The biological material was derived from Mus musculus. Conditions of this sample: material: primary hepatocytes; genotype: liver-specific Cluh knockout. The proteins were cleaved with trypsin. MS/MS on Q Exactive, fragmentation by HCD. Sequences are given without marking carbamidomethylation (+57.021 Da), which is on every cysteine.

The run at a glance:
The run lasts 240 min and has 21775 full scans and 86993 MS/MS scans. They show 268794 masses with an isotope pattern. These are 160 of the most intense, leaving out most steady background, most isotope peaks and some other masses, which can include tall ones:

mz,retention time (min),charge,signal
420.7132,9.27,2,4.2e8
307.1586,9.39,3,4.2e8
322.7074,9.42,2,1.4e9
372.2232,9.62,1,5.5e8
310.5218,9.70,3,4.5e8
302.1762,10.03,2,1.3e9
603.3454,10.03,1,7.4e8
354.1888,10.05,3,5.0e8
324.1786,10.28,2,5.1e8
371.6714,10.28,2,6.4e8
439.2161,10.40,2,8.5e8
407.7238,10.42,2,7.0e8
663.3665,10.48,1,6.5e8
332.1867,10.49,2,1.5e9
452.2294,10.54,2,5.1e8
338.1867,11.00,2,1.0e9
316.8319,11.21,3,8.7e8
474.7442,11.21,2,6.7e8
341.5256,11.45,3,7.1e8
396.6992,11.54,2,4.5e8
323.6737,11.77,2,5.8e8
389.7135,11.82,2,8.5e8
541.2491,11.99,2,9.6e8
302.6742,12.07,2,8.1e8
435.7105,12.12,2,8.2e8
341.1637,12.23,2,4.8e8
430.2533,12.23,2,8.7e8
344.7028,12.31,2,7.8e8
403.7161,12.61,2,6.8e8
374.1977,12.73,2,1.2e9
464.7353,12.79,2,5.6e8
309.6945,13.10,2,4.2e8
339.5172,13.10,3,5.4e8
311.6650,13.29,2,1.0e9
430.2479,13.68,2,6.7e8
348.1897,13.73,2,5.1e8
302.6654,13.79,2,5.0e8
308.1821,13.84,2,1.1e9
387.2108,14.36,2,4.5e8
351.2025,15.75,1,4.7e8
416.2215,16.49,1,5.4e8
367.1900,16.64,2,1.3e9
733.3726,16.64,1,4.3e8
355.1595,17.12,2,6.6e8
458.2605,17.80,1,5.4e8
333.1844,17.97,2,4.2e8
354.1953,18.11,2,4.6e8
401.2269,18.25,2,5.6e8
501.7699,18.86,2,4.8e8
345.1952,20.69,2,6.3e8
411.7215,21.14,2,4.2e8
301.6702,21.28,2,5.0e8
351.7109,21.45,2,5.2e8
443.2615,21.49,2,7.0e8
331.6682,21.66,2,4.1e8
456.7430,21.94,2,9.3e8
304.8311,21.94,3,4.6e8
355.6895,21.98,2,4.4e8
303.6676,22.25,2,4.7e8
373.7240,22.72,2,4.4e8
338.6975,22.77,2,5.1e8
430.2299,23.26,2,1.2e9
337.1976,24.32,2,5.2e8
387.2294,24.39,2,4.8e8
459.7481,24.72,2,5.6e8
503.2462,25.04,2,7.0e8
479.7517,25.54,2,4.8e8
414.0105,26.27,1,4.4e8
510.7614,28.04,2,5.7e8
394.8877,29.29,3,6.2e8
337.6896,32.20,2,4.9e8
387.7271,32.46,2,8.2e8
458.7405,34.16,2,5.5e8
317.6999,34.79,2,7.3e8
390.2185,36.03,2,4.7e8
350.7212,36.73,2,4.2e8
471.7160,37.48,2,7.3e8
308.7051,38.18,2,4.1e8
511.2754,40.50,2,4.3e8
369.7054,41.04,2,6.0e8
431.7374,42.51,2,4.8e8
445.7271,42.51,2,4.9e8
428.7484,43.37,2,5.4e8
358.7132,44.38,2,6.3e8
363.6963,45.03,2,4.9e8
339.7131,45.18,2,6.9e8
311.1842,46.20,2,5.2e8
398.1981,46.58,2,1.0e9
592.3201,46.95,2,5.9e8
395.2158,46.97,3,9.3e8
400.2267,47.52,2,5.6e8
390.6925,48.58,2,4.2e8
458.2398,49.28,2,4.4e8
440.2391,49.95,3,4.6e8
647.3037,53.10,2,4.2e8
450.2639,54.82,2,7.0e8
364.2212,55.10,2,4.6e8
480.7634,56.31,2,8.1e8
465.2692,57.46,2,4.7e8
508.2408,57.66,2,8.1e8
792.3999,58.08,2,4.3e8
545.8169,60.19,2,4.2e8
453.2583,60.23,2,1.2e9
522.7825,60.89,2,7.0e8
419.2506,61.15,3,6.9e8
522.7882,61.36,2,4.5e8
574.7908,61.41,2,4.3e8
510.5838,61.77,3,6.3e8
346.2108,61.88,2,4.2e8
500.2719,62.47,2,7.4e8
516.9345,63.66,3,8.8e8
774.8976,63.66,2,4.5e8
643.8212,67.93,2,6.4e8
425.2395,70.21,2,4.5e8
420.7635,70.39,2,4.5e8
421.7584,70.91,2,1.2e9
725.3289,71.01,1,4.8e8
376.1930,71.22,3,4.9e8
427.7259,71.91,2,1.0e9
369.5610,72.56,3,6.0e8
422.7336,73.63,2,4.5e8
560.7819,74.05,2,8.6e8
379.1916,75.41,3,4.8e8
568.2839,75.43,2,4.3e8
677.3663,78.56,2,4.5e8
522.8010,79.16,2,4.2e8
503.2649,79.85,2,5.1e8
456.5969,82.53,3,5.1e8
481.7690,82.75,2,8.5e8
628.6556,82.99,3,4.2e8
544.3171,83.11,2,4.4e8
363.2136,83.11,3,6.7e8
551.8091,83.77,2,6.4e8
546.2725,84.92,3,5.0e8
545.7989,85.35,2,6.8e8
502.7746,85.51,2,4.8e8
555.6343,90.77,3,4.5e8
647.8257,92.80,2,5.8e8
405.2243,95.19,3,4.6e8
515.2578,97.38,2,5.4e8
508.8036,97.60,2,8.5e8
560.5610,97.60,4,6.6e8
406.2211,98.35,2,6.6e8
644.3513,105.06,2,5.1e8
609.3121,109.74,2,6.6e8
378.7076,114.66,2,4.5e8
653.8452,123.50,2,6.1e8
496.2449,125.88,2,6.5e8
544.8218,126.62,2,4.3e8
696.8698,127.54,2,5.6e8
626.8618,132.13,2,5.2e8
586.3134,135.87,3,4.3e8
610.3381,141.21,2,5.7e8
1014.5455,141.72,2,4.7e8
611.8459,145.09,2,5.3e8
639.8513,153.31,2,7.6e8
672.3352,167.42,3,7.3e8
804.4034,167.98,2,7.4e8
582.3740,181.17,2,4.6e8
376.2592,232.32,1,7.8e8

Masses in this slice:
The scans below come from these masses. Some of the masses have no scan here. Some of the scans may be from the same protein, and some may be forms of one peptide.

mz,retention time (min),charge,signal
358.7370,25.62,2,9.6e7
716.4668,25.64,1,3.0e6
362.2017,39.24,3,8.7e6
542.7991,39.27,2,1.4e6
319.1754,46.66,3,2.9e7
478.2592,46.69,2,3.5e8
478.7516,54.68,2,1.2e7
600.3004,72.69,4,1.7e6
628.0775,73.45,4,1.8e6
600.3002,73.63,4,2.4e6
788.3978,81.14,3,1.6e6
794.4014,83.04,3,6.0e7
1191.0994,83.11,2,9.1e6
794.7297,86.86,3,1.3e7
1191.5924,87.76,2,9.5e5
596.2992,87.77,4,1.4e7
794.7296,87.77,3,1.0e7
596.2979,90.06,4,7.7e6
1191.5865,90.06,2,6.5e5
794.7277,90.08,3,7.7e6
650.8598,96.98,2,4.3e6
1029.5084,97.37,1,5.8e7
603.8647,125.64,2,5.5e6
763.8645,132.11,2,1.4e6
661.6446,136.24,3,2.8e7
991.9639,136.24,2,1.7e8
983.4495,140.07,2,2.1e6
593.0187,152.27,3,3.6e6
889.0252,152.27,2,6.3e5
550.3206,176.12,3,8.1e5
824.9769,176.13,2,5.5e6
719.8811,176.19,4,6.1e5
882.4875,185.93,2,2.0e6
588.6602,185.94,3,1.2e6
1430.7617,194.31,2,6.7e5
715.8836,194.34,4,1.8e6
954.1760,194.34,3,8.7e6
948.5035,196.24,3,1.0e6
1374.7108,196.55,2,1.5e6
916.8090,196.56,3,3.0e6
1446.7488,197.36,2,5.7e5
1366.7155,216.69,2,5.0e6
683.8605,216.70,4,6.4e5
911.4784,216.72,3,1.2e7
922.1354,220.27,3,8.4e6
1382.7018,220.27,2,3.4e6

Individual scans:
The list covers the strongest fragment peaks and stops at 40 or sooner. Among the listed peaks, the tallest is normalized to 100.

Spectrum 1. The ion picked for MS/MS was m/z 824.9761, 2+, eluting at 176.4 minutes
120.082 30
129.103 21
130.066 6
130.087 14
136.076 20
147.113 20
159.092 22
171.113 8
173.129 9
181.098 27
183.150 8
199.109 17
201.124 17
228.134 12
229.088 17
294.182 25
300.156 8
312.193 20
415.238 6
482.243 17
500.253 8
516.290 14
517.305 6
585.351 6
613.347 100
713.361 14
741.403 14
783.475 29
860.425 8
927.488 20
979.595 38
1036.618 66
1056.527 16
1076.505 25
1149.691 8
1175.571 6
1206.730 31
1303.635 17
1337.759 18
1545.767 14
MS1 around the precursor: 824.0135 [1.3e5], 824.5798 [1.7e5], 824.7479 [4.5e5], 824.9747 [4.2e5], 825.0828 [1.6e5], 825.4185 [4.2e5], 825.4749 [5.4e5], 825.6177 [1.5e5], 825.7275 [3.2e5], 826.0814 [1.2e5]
Assignment: PTIMGIGPVPAINGALK
Probability: 0.99
Peak identities: 129.103 (y1-H2O), 130.087 (y1-NH3), 147.113 (y1), 171.113 (a2), 181.098 (b2-H2O), 199.109 (b2), 228.134 (int IN), 294.182 (b3-H2O), 312.193 (b3), 415.238 (int IMGI), 482.243 (b5-H2O), 500.253 (b5), 613.347 (b6), 783.475 (y8), 979.595 (y10), 1036.618 (y11), 1149.691 (y12), 1206.730 (y13), 1337.759 (y14)

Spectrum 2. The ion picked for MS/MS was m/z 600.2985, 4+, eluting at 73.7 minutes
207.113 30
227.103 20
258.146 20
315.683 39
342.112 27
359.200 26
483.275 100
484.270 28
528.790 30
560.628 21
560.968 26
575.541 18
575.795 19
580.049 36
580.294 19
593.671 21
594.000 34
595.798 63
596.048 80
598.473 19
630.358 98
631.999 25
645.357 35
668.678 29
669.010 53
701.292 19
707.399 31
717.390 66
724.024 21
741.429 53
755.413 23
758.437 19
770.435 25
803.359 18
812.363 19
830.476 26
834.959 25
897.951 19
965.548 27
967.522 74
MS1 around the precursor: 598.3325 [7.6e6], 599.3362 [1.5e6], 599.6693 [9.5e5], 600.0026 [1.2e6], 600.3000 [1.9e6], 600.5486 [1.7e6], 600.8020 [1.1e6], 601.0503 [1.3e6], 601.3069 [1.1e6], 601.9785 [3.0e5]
Assignment: QTM[Oxidation]QVDEHARPQ[Deamidated]TTLEQLQK
Probability: 0.80
Other contenders: another sequence or form (0.20)
Peak identities: 258.146 (y2-NH3), 560.628 (y14^3), 560.968 (y14^3 isotope), 595.798 (parent-H2O^4), 596.048 (parent-NH3^4), 631.999 (y16^3), 645.357 (y5), 701.292 (b6-H2O), 707.399 (y12^2), 758.437 (y6), 812.363 (b14-NH3^2), 897.951 (y15^2)

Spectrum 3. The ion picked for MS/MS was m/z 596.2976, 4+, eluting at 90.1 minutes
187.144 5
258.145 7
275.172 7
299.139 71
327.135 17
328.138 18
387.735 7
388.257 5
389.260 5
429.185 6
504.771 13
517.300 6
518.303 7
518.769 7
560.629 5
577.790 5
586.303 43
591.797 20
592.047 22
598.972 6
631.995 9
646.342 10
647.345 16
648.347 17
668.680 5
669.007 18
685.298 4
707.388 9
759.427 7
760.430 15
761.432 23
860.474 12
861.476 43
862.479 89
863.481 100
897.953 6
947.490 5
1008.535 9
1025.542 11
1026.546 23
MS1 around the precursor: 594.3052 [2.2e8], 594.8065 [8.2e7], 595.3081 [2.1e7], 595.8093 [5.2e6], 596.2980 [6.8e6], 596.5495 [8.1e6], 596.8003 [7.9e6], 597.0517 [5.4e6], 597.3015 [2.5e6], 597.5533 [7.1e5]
Assignment: QTMQVDEHARPQTTLEQ[Deamidated]LQK
Probability: 0.95
Peak identities: 258.145 (y2-NH3), 275.172 (y2), 388.257 (y3), 517.300 (y4), 560.629 (y14^3), 591.797 (parent-H2O^4), 592.047 (parent-NH3^4), 598.972 (y15^3), 631.995 (y16^3), 646.342 (y5), 685.298 (b6-H2O), 707.388 (y12^2), 759.427 (y6), 860.474 (y7), 897.953 (y15^2), 947.490 (y16^2)

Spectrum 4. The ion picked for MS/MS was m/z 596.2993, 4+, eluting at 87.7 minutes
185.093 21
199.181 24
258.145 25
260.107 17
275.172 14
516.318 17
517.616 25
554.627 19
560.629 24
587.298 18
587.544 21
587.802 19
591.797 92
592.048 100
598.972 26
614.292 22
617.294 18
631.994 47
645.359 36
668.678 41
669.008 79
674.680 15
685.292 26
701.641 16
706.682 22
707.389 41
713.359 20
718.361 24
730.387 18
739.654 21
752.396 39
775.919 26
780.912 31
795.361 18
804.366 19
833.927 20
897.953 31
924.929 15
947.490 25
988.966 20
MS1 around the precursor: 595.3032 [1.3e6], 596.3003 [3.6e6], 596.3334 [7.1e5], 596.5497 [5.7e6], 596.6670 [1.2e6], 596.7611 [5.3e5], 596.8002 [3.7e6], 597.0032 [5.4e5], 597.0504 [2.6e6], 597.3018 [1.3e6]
The same precursor as scan 3, but 2 min earlier. A modification may sit on another residue here, which would move the fragments between the two sites. Shared peaks include scan 3's y2, y12^2, y14^3, y15^2, y15^3, y16^2 and y16^3.
Assignment: QTMQVDEHARPQ[Deamidated]TTLEQLQK
Probability: 0.90
Peak identities: 258.145 (y2-NH3), 260.107 (int MQ), 275.172 (y2), 516.318 (y4), 517.616 (y13^3), 560.629 (y14^3), 591.797 (parent-H2O^4), 592.048 (parent-NH3^4), 598.972 (y15^3), 631.994 (y16^3), 645.359 (y5), 674.680 (y17^3), 685.292 (b6-H2O), 707.389 (y12^2), 718.361 (y18^3), 775.919 (y13^2), 804.366 (b14-NH3^2), 897.953 (y15^2), 924.929 (b16-H2O^2), 947.490 (y16^2), 988.966 (b17-H2O^2)

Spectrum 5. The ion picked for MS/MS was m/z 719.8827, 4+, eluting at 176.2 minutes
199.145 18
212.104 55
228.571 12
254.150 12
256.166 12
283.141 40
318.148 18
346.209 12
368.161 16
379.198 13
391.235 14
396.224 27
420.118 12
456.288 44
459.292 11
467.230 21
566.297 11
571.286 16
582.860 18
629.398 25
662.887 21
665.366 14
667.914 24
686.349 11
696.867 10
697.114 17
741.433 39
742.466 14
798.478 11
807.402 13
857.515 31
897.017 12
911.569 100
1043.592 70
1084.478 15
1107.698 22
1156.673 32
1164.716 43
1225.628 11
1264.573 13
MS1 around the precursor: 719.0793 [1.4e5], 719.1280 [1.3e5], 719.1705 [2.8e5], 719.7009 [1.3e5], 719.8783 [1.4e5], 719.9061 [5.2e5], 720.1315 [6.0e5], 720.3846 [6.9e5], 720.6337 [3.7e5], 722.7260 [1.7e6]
Assignment: VVGYFVSGCDPTIM[Oxidation]GIGPVPAINGALKK
Probability: 0.90
Peak identities: 199.145 (b2), 254.150 (int GPV), 256.166 (b3), 318.148 (int IM[Oxidation]G), 368.161 (int GYF), 396.224 (int PAIN), 420.118 (int SGCD), 456.288 (y9^2), 467.230 (int VGYF), 566.297 (b5), 582.860 (y12^2), 665.366 (b6), 667.914 (y14^2), 741.433 (y15^2), 897.017 (y18^2), 911.569 (y9), 1084.478 (b10), 1107.698 (y11), 1164.716 (y12), 1264.573 (b12-H2O)

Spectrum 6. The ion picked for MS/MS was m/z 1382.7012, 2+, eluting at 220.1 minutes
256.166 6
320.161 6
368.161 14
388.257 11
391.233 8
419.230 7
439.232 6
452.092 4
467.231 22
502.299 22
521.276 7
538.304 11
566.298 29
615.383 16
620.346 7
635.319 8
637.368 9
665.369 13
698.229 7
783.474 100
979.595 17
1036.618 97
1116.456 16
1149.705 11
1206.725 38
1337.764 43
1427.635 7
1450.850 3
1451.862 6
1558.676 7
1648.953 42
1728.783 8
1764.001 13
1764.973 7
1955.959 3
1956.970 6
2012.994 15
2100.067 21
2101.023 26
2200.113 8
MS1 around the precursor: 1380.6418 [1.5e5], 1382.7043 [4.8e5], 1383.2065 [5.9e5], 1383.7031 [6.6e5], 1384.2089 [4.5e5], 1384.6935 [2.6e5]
Assignment: no peptide assigned

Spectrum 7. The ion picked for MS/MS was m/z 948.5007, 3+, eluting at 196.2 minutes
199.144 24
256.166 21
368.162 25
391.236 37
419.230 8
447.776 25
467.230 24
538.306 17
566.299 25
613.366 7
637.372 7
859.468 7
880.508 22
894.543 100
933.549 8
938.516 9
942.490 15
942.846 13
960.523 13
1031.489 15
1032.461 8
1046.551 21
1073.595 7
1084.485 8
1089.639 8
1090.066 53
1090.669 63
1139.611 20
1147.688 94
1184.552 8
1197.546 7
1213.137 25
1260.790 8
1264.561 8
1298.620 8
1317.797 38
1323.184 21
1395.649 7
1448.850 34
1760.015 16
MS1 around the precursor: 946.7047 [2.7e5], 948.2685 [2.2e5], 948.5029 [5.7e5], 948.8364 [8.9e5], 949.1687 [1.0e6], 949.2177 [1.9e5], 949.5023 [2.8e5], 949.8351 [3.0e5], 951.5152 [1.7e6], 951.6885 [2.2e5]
Against scan 5, this peptide measures about 33.02 Da lighter. The peaks in common include that scan's b2, b3, b5 and b10. Shifted by that mass, divided by the ion's charge: that scan's y18^2 to 880.508.
Assignment: VVGYFVSGCDPTIMGIGPVPAIN[Ammonia-loss]GALKK
Probability: 0.70
Other contenders: another sequence or form (0.30)
Peak identities: 199.144 (b2), 256.166 (b3), 368.162 (int GYF), 391.236 (a4), 419.230 (b4), 447.776 (y9^2), 467.230 (int VGYF), 538.306 (a5), 566.299 (b5), 613.366 (y6), 880.508 (y18^2), 894.543 (y9), 942.490 (parent-H2O^3), 1046.551 (y21^2), 1084.485 (b10), 1090.066 (y22^2), 1090.669 (y11), 1139.611 (y23^2), 1147.688 (y12), 1213.137 (y24^2), 1260.790 (y13), 1264.561 (b12-H2O), 1317.797 (y14), 1323.184 (y26^2), 1395.649 (b13), 1448.850 (y15), 1760.015 (y18)

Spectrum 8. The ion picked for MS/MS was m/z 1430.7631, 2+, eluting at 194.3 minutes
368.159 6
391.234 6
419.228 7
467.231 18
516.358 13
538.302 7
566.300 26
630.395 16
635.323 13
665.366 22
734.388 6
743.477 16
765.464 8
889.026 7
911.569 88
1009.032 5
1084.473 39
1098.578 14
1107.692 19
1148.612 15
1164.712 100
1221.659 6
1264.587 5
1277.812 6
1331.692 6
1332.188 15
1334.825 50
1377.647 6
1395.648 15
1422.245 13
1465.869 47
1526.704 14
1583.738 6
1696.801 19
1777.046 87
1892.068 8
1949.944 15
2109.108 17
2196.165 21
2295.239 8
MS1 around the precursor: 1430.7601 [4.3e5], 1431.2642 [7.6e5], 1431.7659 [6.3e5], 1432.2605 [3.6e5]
Relative to scan 5, the neutral mass is about 15.99 Da lighter. Recurring here: that scan's b5, b6, b10, y9, y11 and y12. Shifted by that mass, divided by the ion's charge: scan 5's y18^2 to 889.026.
Assignment: VVGYFVSGCDPTIMGIGPVPAINGALKK
Probability: 0.99
Peak identities: 368.159 (int GYF), 391.234 (a4), 419.228 (b4), 467.231 (int VGYF), 516.358 (y5), 538.302 (a5), 566.300 (b5), 630.395 (y6), 665.366 (b6), 734.388 (b7-H2O), 743.477 (y7), 889.026 (y18^2), 911.569 (y9), 1084.473 (b10), 1098.578 (y22^2), 1107.692 (y11), 1164.712 (y12), 1221.659 (y24^2), 1264.587 (b12-H2O), 1277.812 (y13), 1331.692 (y26^2), 1332.188 (y26^2 isotope), 1334.825 (y14), 1377.647 (b13-H2O), 1395.648 (b13), 1422.245 (parent-NH3^2), 1465.869 (y15), 1526.704 (b14), 1583.738 (b15), 1696.801 (b16), 1777.046 (y18), 1892.068 (y19), 1949.944 (b19), 2109.108 (y21), 2196.165 (y22), 2295.239 (y23)

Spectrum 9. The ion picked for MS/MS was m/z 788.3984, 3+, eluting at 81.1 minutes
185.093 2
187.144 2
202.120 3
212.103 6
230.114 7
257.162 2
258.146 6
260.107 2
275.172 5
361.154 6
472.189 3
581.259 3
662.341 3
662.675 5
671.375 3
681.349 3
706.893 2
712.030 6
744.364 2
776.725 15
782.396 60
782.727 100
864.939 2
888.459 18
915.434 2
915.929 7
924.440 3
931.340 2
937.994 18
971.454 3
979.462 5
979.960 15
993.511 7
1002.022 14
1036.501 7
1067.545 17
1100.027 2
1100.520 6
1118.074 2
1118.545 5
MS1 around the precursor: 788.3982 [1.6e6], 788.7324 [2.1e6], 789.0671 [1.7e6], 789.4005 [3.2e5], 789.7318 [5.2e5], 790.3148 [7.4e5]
Assignment: QTMQVD[Dehydrated]EHARPQTTLEQLQK
Probability: 0.25
Other contenders: QTMQVDE[Dehydrated]HARPQTTLEQLQK (0.05); another sequence or form (0.70)
Peak identities (top candidate): 202.120 (a2), 212.103 (b2-H2O), 230.114 (b2), 257.162 (y2-H2O), 258.146 (y2-NH3), 260.107 (int MQ), 275.172 (y2), 361.154 (b3), 472.189 (b4-NH3), 581.259 (b10-NH3^2), 671.375 (y11^2), 706.893 (y12^2), 712.030 (y18^3), 782.396 (parent-H2O^3), 782.727 (parent-NH3^3), 888.459 (y15^2), 915.434 (b16-H2O^2), 915.929 (b16-NH3^2), 924.440 (b16^2), 937.994 (y16^2), 979.462 (b17-H2O^2), 979.960 (b17-NH3^2), 993.511 (y17-NH3^2), 1002.022 (y17^2), 1036.501 (b18-NH3^2), 1067.545 (y18^2), 1100.027 (b19-H2O^2), 1100.520 (b19-NH3^2), 1118.074 (y19^2)

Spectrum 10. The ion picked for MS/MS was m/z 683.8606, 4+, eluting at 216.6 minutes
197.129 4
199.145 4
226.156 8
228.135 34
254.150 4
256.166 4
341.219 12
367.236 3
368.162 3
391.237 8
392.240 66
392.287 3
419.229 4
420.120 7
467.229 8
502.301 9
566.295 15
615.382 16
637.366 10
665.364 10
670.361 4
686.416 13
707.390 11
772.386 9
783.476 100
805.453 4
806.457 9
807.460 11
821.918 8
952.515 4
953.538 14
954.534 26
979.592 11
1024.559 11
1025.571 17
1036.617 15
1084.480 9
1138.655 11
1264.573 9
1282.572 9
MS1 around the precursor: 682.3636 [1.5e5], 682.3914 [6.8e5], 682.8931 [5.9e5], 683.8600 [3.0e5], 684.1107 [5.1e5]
Against scan 8, this peptide measures about 128.10 Da lighter. Recurring here: scan 8's b4, b5, b6 and b10. Shifted by that mass: that scan's y6 to 502.301 (y5 here), y7 to 615.382 (y6 here), y9 to 783.476 (y8 here), y11 to 979.592 (y10 here), y12 to 1036.617 (y11 here).
Assignment: VVGYFVSGCDPTIMGIGPVPAINGALK
Probability: 0.99
Peak identities: 197.129 (int PV), 199.145 (b2), 228.135 (int IN), 254.150 (int GPV), 256.166 (b3), 367.236 (int IGPV), 368.162 (int GYF), 391.237 (a4), 392.240 (y8^2), 419.229 (b4), 420.120 (int SGCD), 467.229 (int VGYF), 502.301 (y5), 566.295 (b5), 615.382 (y6), 665.364 (b6), 686.416 (y7), 783.476 (y8), 979.592 (y10), 1036.617 (y11), 1084.480 (b10), 1264.573 (b12-H2O), 1282.572 (b12)

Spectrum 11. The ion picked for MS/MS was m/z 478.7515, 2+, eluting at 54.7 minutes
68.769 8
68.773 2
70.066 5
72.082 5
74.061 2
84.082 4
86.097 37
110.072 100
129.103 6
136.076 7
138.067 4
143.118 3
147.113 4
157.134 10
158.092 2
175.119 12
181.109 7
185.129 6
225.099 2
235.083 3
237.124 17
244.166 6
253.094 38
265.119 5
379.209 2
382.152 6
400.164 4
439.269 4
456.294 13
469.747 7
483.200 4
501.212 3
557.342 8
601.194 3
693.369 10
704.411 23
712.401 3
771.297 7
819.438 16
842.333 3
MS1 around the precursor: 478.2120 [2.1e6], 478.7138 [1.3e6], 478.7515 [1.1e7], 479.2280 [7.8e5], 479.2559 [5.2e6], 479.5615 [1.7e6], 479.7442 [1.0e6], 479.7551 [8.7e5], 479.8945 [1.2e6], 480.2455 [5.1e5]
Assignment: HN[Deamidated]FTPLAR
Probability: 0.99
Peak identities: 70.066 (immonium P), 74.061 (immonium T), 86.097 (immonium L/I), 110.072 (immonium H), 157.134 (int LA-CO), 158.092 (y1-NH3), 175.119 (y1), 185.129 (int LA), 225.099 (a2), 235.083 (b2-H2O), 253.094 (b2), 382.152 (b3-H2O), 400.164 (b3), 439.269 (y4-NH3), 456.294 (y4), 469.747 (parent-H2O^2), 483.200 (b4-H2O), 501.212 (b4), 557.342 (y5), 704.411 (y6), 819.438 (y7)

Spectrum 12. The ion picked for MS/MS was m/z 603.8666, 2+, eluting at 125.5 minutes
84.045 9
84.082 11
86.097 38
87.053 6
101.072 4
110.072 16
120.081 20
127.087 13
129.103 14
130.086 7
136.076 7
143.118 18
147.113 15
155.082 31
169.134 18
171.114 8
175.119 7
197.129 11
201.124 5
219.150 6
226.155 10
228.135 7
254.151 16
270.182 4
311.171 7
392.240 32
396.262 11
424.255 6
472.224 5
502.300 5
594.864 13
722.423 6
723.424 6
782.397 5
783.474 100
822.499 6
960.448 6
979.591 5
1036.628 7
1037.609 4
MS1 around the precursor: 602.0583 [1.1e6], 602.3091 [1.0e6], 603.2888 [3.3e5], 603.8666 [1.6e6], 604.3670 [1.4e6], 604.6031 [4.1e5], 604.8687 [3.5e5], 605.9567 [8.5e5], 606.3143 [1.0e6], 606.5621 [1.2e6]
Against scan 1, the neutral mass is about 442.22 Da lighter. Shared peaks include scan 1's y1, y8 and y10.
Assignment: GIGPVPAINGALK
Probability: 0.75
Other contenders: another sequence or form (0.25)
Peak identities: 84.082 (immonium K-NH3), 86.097 (immonium L/I), 127.087 (int GP-CO), 129.103 (y1-H2O), 130.086 (y1-NH3), 143.118 (a2), 147.113 (y1), 155.082 (int GP), 169.134 (int PV-CO), 171.114 (b2), 197.129 (int PV), 228.135 (b3), 254.151 (int GPV), 392.240 (y8^2), 396.262 (a5), 424.255 (b5), 502.300 (y5), 594.864 (parent-H2O^2), 783.474 (y8), 979.591 (y10)

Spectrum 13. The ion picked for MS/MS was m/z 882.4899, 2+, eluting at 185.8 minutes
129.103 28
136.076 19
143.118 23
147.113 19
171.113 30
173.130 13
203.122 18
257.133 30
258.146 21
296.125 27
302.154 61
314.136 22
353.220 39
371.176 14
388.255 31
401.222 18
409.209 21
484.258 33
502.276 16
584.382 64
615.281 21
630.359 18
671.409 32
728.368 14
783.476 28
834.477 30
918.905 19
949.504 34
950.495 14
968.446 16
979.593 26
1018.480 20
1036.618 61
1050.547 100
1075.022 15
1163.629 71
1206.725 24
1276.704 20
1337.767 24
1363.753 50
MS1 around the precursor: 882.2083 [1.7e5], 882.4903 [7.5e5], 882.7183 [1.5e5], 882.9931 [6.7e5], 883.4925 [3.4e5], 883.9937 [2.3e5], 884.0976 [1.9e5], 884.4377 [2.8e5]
Relative to scan 1, this peptide measures about 115.03 Da heavier. The peaks in common include that scan's y1, y8, y10, y11, y13 and y14. Shifted by that mass: scan 1's b2 to 314.136 (b3 here), b5 to 615.281 (b6 here), b6 to 728.368 (b7 here).
Assignment: DPTIMGIGPVPAINGALK
Probability: 0.99
Peak identities: 129.103 (y1-H2O), 147.113 (y1), 296.125 (b3-H2O), 302.154 (int IMG), 314.136 (b3), 388.255 (y4), 409.209 (b4-H2O), 615.281 (b6), 728.368 (b7), 783.476 (y8), 979.593 (y10), 1036.618 (y11), 1206.725 (y13), 1337.767 (y14)

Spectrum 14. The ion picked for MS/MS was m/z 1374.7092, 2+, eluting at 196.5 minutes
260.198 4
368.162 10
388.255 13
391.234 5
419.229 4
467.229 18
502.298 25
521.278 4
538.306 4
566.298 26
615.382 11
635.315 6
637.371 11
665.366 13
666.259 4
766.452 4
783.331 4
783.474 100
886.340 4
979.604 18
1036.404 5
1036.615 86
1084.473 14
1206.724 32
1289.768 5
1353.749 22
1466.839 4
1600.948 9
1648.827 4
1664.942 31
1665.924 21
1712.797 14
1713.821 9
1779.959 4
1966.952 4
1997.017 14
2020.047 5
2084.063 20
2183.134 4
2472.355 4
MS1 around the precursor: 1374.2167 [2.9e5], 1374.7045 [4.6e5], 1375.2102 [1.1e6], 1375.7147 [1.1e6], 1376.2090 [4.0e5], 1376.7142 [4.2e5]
Relative to scan 10, the neutral mass is about 15.99 Da heavier. Shared peaks include scan 10's b5, b6, b10, y5, y6, y8, y10 and y11.
Assignment: VVGYFVSGCDPTIM[Oxidation]GIGPVPAINGALK
Probability: 0.99
Peak identities: 260.198 (y2), 368.162 (int GYF), 388.255 (y4), 391.234 (a4), 419.229 (b4), 467.229 (int VGYF), 502.298 (y5), 538.306 (a5), 566.298 (b5), 615.382 (y6), 637.371 (a6), 665.366 (b6), 766.452 (y8-NH3), 783.474 (y8), 979.604 (y10), 1036.615 (y11), 1084.473 (b10), 1206.724 (y13), 1353.749 (y14), 1466.839 (y15), 1600.948 (y17-CH4SO), 1664.942 (y17), 1712.797 (b16), 1779.959 (y18), 1997.017 (y20), 2020.047 (y21-CH4SO), 2084.063 (y21), 2183.134 (y22)

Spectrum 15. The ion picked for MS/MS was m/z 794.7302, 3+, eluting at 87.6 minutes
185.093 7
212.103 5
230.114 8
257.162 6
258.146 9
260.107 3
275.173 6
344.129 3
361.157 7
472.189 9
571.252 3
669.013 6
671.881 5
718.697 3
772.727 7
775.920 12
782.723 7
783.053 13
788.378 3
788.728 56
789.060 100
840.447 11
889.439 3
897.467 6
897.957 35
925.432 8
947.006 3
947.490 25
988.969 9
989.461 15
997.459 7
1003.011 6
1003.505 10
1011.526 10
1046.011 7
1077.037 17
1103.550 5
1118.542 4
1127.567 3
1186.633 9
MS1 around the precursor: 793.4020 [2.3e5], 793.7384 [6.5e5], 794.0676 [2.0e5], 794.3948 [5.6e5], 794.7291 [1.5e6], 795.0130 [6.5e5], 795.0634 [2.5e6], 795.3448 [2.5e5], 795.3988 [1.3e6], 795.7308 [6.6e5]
Assignment: QTMQVDEHARPQ[Deamidated]TTLEQLQK
Probability: 0.45
Other contenders: QTMQVDEHARPQTTLEQ[Deamidated]LQK (0.45)
Peak identities (top candidate): 212.103 (b2-H2O), 230.114 (b2), 257.162 (y2-H2O), 258.146 (y2-NH3), 260.107 (int MQ), 275.173 (y2), 344.129 (b3-NH3), 361.157 (b3), 472.189 (b4-NH3), 571.252 (b5-NH3), 671.881 (y11^2), 775.920 (y13^2), 788.728 (parent-H2O^3), 789.060 (parent-NH3^3), 840.447 (y14^2), 889.439 (y15-NH3^2), 897.957 (y15^2), 925.432 (b16-NH3^2), 947.490 (y16^2), 988.969 (b17-H2O^2), 989.461 (b17-NH3^2), 1003.011 (y17-NH3^2), 1003.505 (y17-NH3^2 isotope), 1011.526 (y17^2), 1046.011 (b18-NH3^2), 1077.037 (y18^2), 1118.542 (b19^2), 1127.567 (y19^2), 1186.633 (y10)

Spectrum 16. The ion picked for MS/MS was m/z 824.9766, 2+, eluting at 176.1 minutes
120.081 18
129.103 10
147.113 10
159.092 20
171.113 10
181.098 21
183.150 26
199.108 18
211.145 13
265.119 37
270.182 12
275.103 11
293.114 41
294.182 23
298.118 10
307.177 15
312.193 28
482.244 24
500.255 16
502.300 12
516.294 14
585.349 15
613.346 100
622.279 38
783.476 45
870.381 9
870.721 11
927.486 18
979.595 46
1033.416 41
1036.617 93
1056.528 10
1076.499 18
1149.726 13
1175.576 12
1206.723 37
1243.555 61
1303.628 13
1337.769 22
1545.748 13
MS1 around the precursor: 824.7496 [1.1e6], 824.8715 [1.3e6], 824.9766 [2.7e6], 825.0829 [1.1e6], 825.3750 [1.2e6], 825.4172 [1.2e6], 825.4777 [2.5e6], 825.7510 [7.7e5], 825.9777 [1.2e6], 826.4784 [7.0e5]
The same precursor as scan 1 and at about the same time. Shared peaks include scan 1's b3, b5, y1, y8, y10, y11, y13 and y14.
Assignment: PTIMGIGPVPAINGALK
Probability: 0.99
Peak identities: 129.103 (y1-H2O), 147.113 (y1), 171.113 (a2), 181.098 (b2-H2O), 199.108 (b2), 294.182 (b3-H2O), 312.193 (b3), 482.244 (b5-H2O), 500.255 (b5), 502.300 (y5), 783.476 (y8), 979.595 (y10), 1036.617 (y11), 1206.723 (y13), 1337.769 (y14)

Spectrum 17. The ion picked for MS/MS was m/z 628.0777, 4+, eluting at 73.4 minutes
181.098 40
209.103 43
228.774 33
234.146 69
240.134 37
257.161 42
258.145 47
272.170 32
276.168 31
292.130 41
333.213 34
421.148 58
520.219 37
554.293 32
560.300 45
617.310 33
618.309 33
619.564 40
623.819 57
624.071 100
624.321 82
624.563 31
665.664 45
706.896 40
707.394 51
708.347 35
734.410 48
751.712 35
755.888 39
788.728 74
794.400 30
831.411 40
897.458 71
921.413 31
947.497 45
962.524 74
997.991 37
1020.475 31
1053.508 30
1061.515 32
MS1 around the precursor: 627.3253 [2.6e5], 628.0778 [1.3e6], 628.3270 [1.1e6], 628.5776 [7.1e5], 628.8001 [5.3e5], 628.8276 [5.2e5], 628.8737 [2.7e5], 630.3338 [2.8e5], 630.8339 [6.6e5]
Assignment: KQTMQVDEHARPQTTLEQLQK
Probability: 0.85
Other contenders: another sequence or form (0.15)
Peak identities: 240.134 (b2-NH3), 257.161 (b2), 258.145 (y2-NH3), 560.300 (y14^3), 617.310 (b5), 623.819 (parent-NH3^4), 624.071 (parent-NH3^4 isotope), 624.321 (parent-NH3^4 2nd isotope), 706.896 (y12^2), 707.394 (y12^2 isotope), 751.712 (y19^3), 794.400 (y20^3), 831.411 (b7), 897.458 (y15^2), 1061.515 (b18^2)

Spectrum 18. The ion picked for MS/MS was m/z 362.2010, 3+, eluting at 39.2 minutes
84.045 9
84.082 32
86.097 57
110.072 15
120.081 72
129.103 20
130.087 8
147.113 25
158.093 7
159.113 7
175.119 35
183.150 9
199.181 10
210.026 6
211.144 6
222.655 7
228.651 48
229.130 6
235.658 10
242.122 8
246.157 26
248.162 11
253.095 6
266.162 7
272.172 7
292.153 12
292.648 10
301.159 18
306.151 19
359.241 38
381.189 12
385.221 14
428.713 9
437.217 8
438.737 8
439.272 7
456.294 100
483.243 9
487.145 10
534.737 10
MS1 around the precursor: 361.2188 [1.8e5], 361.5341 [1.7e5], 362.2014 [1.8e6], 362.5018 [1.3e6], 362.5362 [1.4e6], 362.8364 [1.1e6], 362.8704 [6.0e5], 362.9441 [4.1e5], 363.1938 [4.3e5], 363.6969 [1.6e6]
Compared with scan 11, this peptide measures about 128.09 Da heavier. Recurring here: that scan's y1 and y4. Shifted by that mass: that scan's b2 to 381.189 (b3 here).
Assignment: KHN[Deamidated]FTPLAR
Probability: 0.99
Peak identities: 84.082 (immonium K-NH3), 86.097 (immonium L/I), 110.072 (immonium H), 120.081 (immonium F), 158.093 (y1-NH3), 175.119 (y1), 183.150 (int PL-CO), 211.144 (int PL), 228.651 (y4^2), 229.130 (y2-NH3), 246.157 (y2), 253.095 (int HN[Deamidated]), 266.162 (b2), 306.151 (b5-H2O^2), 359.241 (y3), 381.189 (b3), 439.272 (y4-NH3), 456.294 (y4)

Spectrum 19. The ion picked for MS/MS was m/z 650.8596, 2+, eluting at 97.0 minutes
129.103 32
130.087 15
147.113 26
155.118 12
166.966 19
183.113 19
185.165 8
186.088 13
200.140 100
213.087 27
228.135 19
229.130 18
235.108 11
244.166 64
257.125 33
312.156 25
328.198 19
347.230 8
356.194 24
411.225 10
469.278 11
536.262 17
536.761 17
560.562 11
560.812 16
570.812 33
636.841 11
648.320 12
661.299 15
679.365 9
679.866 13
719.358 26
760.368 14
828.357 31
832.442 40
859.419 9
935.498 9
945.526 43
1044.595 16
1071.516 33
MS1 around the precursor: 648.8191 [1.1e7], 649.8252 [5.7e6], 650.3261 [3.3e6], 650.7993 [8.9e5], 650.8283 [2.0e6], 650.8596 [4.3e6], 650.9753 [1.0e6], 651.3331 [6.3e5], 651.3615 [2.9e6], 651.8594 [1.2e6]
Assignment: GAGAVIIASEDAVK
Probability: 0.99
Peak identities: 129.103 (y1-H2O), 130.087 (y1-NH3), 147.113 (y1), 186.088 (b3), 228.135 (int GAV), 229.130 (a4), 257.125 (b4), 328.198 (a5), 356.194 (b5), 469.278 (b6), 648.320 (y6), 719.358 (y7), 832.442 (y8), 945.526 (y9), 1044.595 (y10)

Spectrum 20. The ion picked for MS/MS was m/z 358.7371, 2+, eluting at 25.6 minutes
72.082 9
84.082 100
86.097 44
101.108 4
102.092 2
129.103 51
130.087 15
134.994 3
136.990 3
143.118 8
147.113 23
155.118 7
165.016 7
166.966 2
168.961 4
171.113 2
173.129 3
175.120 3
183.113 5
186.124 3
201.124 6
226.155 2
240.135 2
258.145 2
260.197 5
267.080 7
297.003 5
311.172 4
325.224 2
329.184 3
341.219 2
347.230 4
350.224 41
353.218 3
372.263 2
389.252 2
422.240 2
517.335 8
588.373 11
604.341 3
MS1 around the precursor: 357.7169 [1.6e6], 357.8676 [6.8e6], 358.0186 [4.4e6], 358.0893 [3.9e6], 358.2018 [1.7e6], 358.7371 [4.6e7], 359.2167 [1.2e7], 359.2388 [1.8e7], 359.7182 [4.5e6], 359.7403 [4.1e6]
Assignment: KAGLSLK
Probability: 0.99
Peak identities: 84.082 (immonium K-NH3), 86.097 (immonium L/I), 101.108 (a1), 129.103 (y1-H2O), 130.087 (y1-NH3), 147.113 (y1), 183.113 (b2-NH3), 240.135 (b3-NH3), 258.145 (int GLS), 260.197 (y2), 329.184 (int AGLS), 347.230 (y3), 350.224 (parent-NH3^2), 353.218 (b4-NH3), 517.335 (y5), 588.373 (y6)

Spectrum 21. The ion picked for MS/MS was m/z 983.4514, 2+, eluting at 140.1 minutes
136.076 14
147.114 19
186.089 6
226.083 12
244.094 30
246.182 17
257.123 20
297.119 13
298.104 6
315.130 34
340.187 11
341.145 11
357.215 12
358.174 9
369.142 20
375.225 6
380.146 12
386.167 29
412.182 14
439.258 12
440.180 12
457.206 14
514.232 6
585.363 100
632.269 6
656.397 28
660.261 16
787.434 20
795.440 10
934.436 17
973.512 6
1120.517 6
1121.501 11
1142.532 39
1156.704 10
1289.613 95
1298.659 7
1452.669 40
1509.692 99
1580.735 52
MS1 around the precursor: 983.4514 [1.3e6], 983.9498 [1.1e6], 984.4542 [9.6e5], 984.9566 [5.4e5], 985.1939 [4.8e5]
Assignment: AANEAGYFN[Ammonia-loss]EEMAPIEVK
Probability: 0.70
Other contenders: another sequence or form (0.30)
Peak identities: 136.076 (immonium Y), 147.114 (y1), 186.089 (int AN), 226.083 (int NE-H2O), 244.094 (int NE), 246.182 (y2), 257.123 (b3), 297.119 (int ANE-H2O), 315.130 (int ANE), 340.187 (int PIE), 357.215 (y3-H2O), 358.174 (a4), 369.142 (b4-NH3), 375.225 (y3), 386.167 (b4), 439.258 (int PIEV), 440.180 (b5-NH3), 457.206 (b5), 514.232 (b6), 585.363 (y5), 656.397 (y6), 660.261 (b7-NH3), 787.434 (y7), 1142.532 (y10), 1289.613 (y11), 1452.669 (y12), 1509.692 (y13), 1580.735 (y14)

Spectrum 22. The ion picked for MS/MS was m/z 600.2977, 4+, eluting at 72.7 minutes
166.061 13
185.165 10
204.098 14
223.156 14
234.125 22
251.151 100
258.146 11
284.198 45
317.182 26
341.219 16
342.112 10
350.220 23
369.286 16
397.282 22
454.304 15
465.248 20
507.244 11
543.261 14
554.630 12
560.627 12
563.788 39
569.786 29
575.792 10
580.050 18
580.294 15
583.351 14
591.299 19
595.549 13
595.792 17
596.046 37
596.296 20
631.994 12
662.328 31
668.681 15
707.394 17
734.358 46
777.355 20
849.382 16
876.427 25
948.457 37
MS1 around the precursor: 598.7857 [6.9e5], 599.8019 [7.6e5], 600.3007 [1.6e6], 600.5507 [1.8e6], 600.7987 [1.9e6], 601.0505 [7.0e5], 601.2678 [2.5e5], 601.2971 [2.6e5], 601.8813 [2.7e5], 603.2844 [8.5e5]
Assignment: no confident match

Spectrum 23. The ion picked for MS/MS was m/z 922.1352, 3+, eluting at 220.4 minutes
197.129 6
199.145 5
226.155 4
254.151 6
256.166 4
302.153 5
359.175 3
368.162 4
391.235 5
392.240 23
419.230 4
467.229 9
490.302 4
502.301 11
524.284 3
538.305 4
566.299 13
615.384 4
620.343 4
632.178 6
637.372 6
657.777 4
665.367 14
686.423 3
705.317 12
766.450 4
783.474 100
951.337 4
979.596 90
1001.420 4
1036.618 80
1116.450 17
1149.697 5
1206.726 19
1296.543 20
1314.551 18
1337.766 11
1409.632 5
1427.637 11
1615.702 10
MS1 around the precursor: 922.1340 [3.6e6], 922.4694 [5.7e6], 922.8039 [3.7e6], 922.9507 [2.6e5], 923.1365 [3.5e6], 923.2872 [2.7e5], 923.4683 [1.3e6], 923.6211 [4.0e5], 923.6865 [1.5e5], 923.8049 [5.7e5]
Assignment: no reliable match

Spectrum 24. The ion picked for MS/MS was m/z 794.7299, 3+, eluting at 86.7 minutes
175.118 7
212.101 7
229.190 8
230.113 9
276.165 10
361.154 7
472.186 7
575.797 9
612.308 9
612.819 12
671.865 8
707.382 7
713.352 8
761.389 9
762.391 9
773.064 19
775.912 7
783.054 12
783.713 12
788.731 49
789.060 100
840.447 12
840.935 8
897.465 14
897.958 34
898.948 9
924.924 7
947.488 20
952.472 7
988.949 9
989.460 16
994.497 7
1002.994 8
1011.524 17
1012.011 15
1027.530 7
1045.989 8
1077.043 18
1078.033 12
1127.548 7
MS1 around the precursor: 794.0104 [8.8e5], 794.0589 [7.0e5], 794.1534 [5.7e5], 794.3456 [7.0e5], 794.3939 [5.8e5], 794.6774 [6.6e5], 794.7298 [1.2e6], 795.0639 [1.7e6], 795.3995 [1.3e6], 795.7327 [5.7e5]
Assignment: QTMQVDEHARPQTTLEQLQ[Deamidated]K
Probability: 0.30
Other contenders: QTMQVDEHARPQ[Deamidated]TTLEQLQK (0.30); QTMQVDEHARPQTTLEQ[Deamidated]LQK (0.25); another sequence or form (0.15)
Peak identities (top candidate): 212.101 (b2-H2O), 230.113 (b2), 361.154 (b3), 472.186 (b4-NH3), 671.865 (y11^2), 707.382 (y12^2), 775.912 (y13^2), 788.731 (parent-H2O^3), 789.060 (parent-NH3^3), 840.447 (y14^2), 897.958 (y15^2), 924.924 (b16-NH3^2), 947.488 (y16^2), 988.949 (b17-NH3^2), 1002.994 (y17-NH3^2), 1011.524 (y17^2), 1077.043 (y18^2), 1127.548 (y19^2)

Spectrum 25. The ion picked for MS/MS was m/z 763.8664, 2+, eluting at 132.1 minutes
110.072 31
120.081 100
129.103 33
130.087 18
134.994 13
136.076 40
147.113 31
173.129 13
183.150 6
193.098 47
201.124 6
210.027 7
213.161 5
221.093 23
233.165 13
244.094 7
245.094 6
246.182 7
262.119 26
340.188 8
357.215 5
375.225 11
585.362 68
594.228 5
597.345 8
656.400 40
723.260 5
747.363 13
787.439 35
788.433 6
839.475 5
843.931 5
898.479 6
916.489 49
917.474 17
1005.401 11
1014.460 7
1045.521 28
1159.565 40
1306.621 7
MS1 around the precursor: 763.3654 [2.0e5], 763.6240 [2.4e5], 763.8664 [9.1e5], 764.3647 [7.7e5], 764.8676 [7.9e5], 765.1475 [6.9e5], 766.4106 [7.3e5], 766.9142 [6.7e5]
Assignment: GYFNEEMAPIEVK
Probability: 0.99
Peak identities: 120.081 (immonium F), 129.103 (y1-H2O), 130.087 (y1-NH3), 136.076 (immonium Y), 147.113 (y1), 193.098 (a2), 221.093 (b2), 244.094 (int NE), 246.182 (y2), 262.119 (int FN), 340.188 (int PIE), 357.215 (y3-H2O), 375.225 (y3), 585.362 (y5), 656.400 (y6), 723.260 (b6-NH3), 787.439 (y7), 898.479 (y8-H2O), 916.489 (y8), 1045.521 (y9), 1159.565 (y10)

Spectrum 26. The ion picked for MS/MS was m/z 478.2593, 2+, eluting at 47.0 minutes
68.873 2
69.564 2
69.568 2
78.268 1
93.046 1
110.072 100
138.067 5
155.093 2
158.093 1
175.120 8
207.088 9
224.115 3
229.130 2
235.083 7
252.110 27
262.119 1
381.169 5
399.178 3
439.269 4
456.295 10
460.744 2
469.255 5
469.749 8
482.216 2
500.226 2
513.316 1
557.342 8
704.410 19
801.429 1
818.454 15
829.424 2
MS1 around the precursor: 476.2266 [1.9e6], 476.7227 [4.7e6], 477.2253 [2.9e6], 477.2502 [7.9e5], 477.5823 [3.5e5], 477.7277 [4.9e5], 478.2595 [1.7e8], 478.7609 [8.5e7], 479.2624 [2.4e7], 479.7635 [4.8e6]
Against scan 11, this peptide measures about 0.98 Da lighter. Shared peaks include scan 11's y1, y4, y5 and y6. Moved by the same mass: that scan's b2 to 252.110, b3 to 399.178, b4 to 500.226, y7 to 818.454.
Assignment: HNFTPLAR
Probability: 0.99
Peak identities: 110.072 (immonium H), 158.093 (y1-NH3), 175.120 (y1), 224.115 (a2), 229.130 (y2-NH3), 235.083 (b2-NH3), 252.110 (b2), 262.119 (int NF), 381.169 (b3-H2O), 399.178 (b3), 439.269 (y4-NH3), 456.295 (y4), 469.255 (parent-H2O^2), 469.749 (parent-NH3^2), 482.216 (b4-H2O), 500.226 (b4), 557.342 (y5), 704.410 (y6), 801.429 (y7-NH3), 818.454 (y7)

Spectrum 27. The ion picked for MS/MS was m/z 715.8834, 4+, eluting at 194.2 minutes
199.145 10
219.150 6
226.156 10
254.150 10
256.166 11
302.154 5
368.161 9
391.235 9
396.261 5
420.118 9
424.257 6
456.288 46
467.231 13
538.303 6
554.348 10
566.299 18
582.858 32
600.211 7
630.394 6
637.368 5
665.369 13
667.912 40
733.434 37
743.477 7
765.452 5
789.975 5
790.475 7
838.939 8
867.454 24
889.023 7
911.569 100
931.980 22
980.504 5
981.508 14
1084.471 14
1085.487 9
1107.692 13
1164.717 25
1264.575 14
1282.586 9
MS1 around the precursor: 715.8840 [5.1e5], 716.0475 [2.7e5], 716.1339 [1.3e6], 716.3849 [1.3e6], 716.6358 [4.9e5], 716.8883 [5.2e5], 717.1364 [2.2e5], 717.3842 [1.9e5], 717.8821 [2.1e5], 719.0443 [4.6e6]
Same neutral mass as scan 8, in a different charge state and at about the same time. Recurring here: that scan's b6, b10, y6, y7, y9, y11, y12 and y18^2.
Assignment: VVGYFVSGCDPTIMGIGPVPAINGALKK
Probability: 0.90
Peak identities: 199.145 (b2), 254.150 (int GPV), 256.166 (b3), 302.154 (int IMG), 368.161 (int GYF), 420.118 (int SGCD), 456.288 (y9^2), 467.231 (int VGYF), 538.303 (a5), 554.348 (y11^2), 566.299 (b5), 582.858 (y12^2), 630.394 (y6), 637.368 (a6), 665.369 (b6), 667.912 (y14^2), 733.434 (y15^2), 743.477 (y7), 789.975 (y16^2), 790.475 (y16^2 isotope), 889.023 (y18^2), 911.569 (y9), 1084.471 (b10), 1107.692 (y11), 1164.717 (y12), 1264.575 (b12-H2O), 1282.586 (b12)

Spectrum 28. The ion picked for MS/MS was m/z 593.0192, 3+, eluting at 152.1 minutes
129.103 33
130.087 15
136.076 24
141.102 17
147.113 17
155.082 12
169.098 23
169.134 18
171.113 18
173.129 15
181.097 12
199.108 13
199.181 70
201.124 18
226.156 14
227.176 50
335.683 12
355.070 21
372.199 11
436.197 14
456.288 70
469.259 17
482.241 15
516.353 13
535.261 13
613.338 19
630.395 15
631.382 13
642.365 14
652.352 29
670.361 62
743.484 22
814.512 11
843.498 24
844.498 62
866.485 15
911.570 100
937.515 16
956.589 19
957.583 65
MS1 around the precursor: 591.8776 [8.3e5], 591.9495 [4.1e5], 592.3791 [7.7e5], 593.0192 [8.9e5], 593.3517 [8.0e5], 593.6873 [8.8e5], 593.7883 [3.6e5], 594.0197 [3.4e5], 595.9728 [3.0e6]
Compared with scan 16, the neutral mass is about 128.10 Da heavier. Recurring here: that scan's b2 and y1. Moved by the same mass: that scan's y5 to 630.395 (y6 here), y8 to 911.570 (y9 here).
Assignment: PTIMGIGPVPAINGALKK
Probability: 0.99
Peak identities: 129.103 (y1-H2O), 130.087 (y1-NH3), 141.102 (int PA-CO), 147.113 (y1), 155.082 (int GP), 169.098 (int PA), 171.113 (a2), 181.097 (b2-H2O), 199.108 (b2), 456.288 (y9^2), 482.241 (b5-H2O), 516.353 (y5), 613.338 (b6), 630.395 (y6), 642.365 (a7), 652.352 (b7-H2O), 670.361 (b7), 743.484 (y7), 814.512 (y8), 866.485 (b9), 911.570 (y9)

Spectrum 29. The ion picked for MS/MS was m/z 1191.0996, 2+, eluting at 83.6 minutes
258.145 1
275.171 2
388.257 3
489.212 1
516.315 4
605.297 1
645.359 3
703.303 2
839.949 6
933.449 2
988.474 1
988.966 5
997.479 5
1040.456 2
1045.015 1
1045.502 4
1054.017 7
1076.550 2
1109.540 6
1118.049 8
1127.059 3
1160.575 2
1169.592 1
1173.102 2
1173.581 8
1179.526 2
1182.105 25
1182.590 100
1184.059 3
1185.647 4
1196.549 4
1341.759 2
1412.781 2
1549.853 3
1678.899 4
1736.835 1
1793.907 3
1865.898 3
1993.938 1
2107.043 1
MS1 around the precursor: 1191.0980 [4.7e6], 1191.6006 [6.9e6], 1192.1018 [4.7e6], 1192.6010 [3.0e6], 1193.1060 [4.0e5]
Relative to scan 3, this peptide measures about 0.98 Da lighter. Shared peaks include scan 3's y2 and y3. Moved by the same mass: that scan's y4 to 516.315, y5 to 645.359.
Assignment: QTMQVDEHARPQTTLEQLQK
Probability: 0.99
Peak identities: 258.145 (y2-NH3), 275.171 (y2), 388.257 (y3), 489.212 (b4), 516.315 (y4), 645.359 (y5), 703.303 (b6), 839.949 (y14^2), 933.449 (b16^2), 988.474 (b17-H2O^2), 988.966 (b17-NH3^2), 997.479 (b17^2), 1040.456 (b9), 1045.015 (b18-H2O^2), 1045.502 (b18-NH3^2), 1054.017 (b18^2), 1076.550 (y18^2), 1109.540 (b19-NH3^2), 1118.049 (b19^2), 1127.059 (y19^2), 1179.526 (b10-NH3), 1182.105 (parent-H2O^2), 1182.590 (parent-NH3^2), 1185.647 (y10), 1196.549 (b10), 1341.759 (y11), 1412.781 (y12), 1549.853 (y13), 1678.899 (y14), 1736.835 (b15), 1793.907 (y15), 1865.898 (b16), 1993.938 (b17), 2107.043 (b18)

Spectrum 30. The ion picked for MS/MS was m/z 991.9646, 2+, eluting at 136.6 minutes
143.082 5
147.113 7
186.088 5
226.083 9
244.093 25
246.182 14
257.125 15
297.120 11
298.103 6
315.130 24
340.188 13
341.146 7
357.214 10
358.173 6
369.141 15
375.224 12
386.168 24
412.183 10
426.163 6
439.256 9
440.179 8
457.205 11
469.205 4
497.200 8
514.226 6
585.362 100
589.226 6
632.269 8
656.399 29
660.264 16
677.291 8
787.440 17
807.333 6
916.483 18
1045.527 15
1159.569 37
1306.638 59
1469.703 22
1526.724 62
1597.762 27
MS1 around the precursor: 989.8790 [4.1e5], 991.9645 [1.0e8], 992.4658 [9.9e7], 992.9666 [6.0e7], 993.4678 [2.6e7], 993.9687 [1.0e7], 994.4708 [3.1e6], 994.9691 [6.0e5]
Compared with scan 25, the neutral mass is about 456.20 Da heavier. The peaks in common include scan 25's y2, y3, y5, y6, y7, y8, y9 and y10. Moved by the same mass: that scan's b2 to 677.291 (b7 here).
Assignment: AANEAGYFNEEMAPIEVK
Probability: 0.99
Peak identities: 143.082 (b2), 147.113 (y1), 186.088 (int AN), 226.083 (int NE-H2O), 244.093 (int NE), 246.182 (y2), 257.125 (b3), 297.120 (int ANE-H2O), 315.130 (int ANE), 340.188 (int PIE), 357.214 (y3-H2O), 358.173 (a4), 369.141 (b4-NH3), 375.224 (y3), 386.168 (b4), 439.256 (int PIEV), 440.179 (b5-NH3), 457.205 (b5), 497.200 (b6-NH3), 514.226 (b6), 585.362 (y5), 656.399 (y6), 660.264 (b7-NH3), 677.291 (b7), 787.440 (y7), 807.333 (b8-NH3), 916.483 (y8), 1045.527 (y9), 1159.569 (y10), 1306.638 (y11), 1469.703 (y12), 1526.724 (y13), 1597.762 (y14)

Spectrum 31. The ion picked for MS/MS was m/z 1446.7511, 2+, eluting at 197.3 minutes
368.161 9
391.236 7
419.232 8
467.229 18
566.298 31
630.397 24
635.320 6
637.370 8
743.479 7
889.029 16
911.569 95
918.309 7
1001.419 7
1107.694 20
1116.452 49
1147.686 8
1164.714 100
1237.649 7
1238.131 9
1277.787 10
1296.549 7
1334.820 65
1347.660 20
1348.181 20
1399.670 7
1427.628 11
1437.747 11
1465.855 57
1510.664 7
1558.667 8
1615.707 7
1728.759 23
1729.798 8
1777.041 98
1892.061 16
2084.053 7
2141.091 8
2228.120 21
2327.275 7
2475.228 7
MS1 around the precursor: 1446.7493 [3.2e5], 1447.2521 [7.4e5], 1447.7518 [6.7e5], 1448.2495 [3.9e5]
Assignment: no confident match

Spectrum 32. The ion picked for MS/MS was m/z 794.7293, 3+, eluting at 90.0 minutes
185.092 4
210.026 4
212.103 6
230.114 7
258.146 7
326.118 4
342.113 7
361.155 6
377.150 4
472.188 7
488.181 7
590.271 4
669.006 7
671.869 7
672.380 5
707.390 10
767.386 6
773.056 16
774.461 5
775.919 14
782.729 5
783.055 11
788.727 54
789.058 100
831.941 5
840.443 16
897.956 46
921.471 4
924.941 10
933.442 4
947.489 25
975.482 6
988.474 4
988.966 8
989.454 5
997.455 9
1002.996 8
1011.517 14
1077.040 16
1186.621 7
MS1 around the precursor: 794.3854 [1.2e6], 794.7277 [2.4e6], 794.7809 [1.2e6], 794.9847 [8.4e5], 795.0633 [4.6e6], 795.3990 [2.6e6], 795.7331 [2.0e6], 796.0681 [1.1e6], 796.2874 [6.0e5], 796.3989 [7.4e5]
Assignment: QTMQVDEHARPQTTLEQLQ[Deamidated]K
Probability: 0.45
Other contenders: QTMQVDEHARPQTTLEQ[Deamidated]LQK (0.35); QTMQVDEHARPQ[Deamidated]TTLEQLQK (0.10)
Peak identities (top candidate): 212.103 (b2-H2O), 230.114 (b2), 258.146 (y2-H2O), 361.155 (b3), 472.188 (b4-NH3), 590.271 (b10-NH3^2), 671.869 (y11^2), 707.390 (y12^2), 775.919 (y13^2), 788.727 (parent-H2O^3), 789.058 (parent-NH3^3), 840.443 (y14^2), 897.956 (y15^2), 924.941 (b16-NH3^2), 933.442 (b16^2), 947.489 (y16^2), 988.474 (b17-H2O^2), 988.966 (b17-NH3^2), 1002.996 (y17-NH3^2), 1011.517 (y17^2), 1077.040 (y18^2), 1186.621 (y10)

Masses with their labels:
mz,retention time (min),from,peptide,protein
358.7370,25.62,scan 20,KAGLSLK,Acaa2
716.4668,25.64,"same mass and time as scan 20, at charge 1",KAGLSLK,Acaa2
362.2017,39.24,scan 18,KHN[Deamidated]FTPLAR,Acaa2
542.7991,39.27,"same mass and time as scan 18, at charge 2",KHN[Deamidated]FTPLAR,Acaa2
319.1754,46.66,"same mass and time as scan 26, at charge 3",HNFTPLAR,Acaa2
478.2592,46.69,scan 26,HNFTPLAR,Acaa2
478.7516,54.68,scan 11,HN[Deamidated]FTPLAR,Acaa2
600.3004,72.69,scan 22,no label,-
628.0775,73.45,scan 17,KQTMQVDEHARPQTTLEQLQK,Acaa2
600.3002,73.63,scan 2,QTM[Oxidation]QVDEHARPQ[Deamidated]TTLEQLQK (uncertain),"Acaa2, if the peptide is right"
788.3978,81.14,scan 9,QTMQVD[Dehydrated]EHARPQTTLEQLQK (only a guess),"Acaa2, if the peptide is right"
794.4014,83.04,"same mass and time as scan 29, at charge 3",QTMQVDEHARPQTTLEQLQK,Acaa2
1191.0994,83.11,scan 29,QTMQVDEHARPQTTLEQLQK,Acaa2
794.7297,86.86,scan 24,QTMQVDEHARPQTTLEQLQ[Deamidated]K (site uncertain),Acaa2
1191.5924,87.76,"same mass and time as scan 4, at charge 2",QTMQVDEHARPQ[Deamidated]TTLEQLQK,Acaa2
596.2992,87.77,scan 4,QTMQVDEHARPQ[Deamidated]TTLEQLQK,Acaa2
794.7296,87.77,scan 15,QTMQVDEHARPQ[Deamidated]TTLEQLQK (site uncertain),Acaa2
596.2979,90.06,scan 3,QTMQVDEHARPQTTLEQ[Deamidated]LQK,Acaa2
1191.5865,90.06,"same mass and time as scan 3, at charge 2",QTMQVDEHARPQTTLEQ[Deamidated]LQK,Acaa2
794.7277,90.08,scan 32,QTMQVDEHARPQTTLEQLQ[Deamidated]K (site uncertain),Acaa2
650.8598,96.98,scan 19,GAGAVIIASEDAVK,Acaa2
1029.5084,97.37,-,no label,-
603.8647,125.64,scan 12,GIGPVPAINGALK (uncertain),"Acaa2, if the peptide is right"
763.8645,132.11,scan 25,GYFNEEMAPIEVK,Acaa2
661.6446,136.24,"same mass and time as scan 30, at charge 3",AANEAGYFNEEMAPIEVK,Acaa2
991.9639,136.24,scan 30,AANEAGYFNEEMAPIEVK,Acaa2
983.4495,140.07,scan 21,AANEAGYFN[Ammonia-loss]EEMAPIEVK (uncertain),"Acaa2, if the peptide is right"
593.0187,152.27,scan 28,PTIMGIGPVPAINGALKK,Acaa2
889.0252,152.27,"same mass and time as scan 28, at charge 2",PTIMGIGPVPAINGALKK,Acaa2
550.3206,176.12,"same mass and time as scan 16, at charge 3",PTIMGIGPVPAINGALK,Acaa2
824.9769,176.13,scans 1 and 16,PTIMGIGPVPAINGALK,Acaa2
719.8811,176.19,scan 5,VVGYFVSGCDPTIM[Oxidation]GIGPVPAINGALKK,Acaa2
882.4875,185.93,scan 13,DPTIMGIGPVPAINGALK,Acaa2
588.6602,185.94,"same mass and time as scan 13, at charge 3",DPTIMGIGPVPAINGALK,Acaa2
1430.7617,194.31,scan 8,VVGYFVSGCDPTIMGIGPVPAINGALKK,Acaa2
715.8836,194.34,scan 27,VVGYFVSGCDPTIMGIGPVPAINGALKK,Acaa2
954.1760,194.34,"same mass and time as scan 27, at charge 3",VVGYFVSGCDPTIMGIGPVPAINGALKK,Acaa2
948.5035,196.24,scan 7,VVGYFVSGCDPTIMGIGPVPAIN[Ammonia-loss]GALKK (uncertain),"Acaa2, if the peptide is right"
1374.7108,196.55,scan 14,VVGYFVSGCDPTIM[Oxidation]GIGPVPAINGALK,Acaa2
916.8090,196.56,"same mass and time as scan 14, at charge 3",VVGYFVSGCDPTIM[Oxidation]GIGPVPAINGALK,Acaa2
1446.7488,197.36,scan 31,no label,-
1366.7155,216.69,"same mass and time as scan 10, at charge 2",VVGYFVSGCDPTIMGIGPVPAINGALK,Acaa2
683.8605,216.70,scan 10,VVGYFVSGCDPTIMGIGPVPAINGALK,Acaa2
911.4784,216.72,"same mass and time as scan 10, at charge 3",VVGYFVSGCDPTIMGIGPVPAINGALK,Acaa2
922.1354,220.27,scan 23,no label,-
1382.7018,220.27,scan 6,no label,-

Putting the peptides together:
- Scans 1, 3, 4, 5, 8, 10, 11, 13, 14, 15, 16, 17, 18, 19, 20, 24, 25, 26, 27, 28, 29, 30 and 32: 13 peptides of 3-ketoacyl-CoA thiolase, mitochondrial (Acaa2, Q8BWT1). These scans cover residues 192-209, 214-234 and 256-312 of its 397 residues. Scans 2, 7, 9, 12 and 21 may belong here too.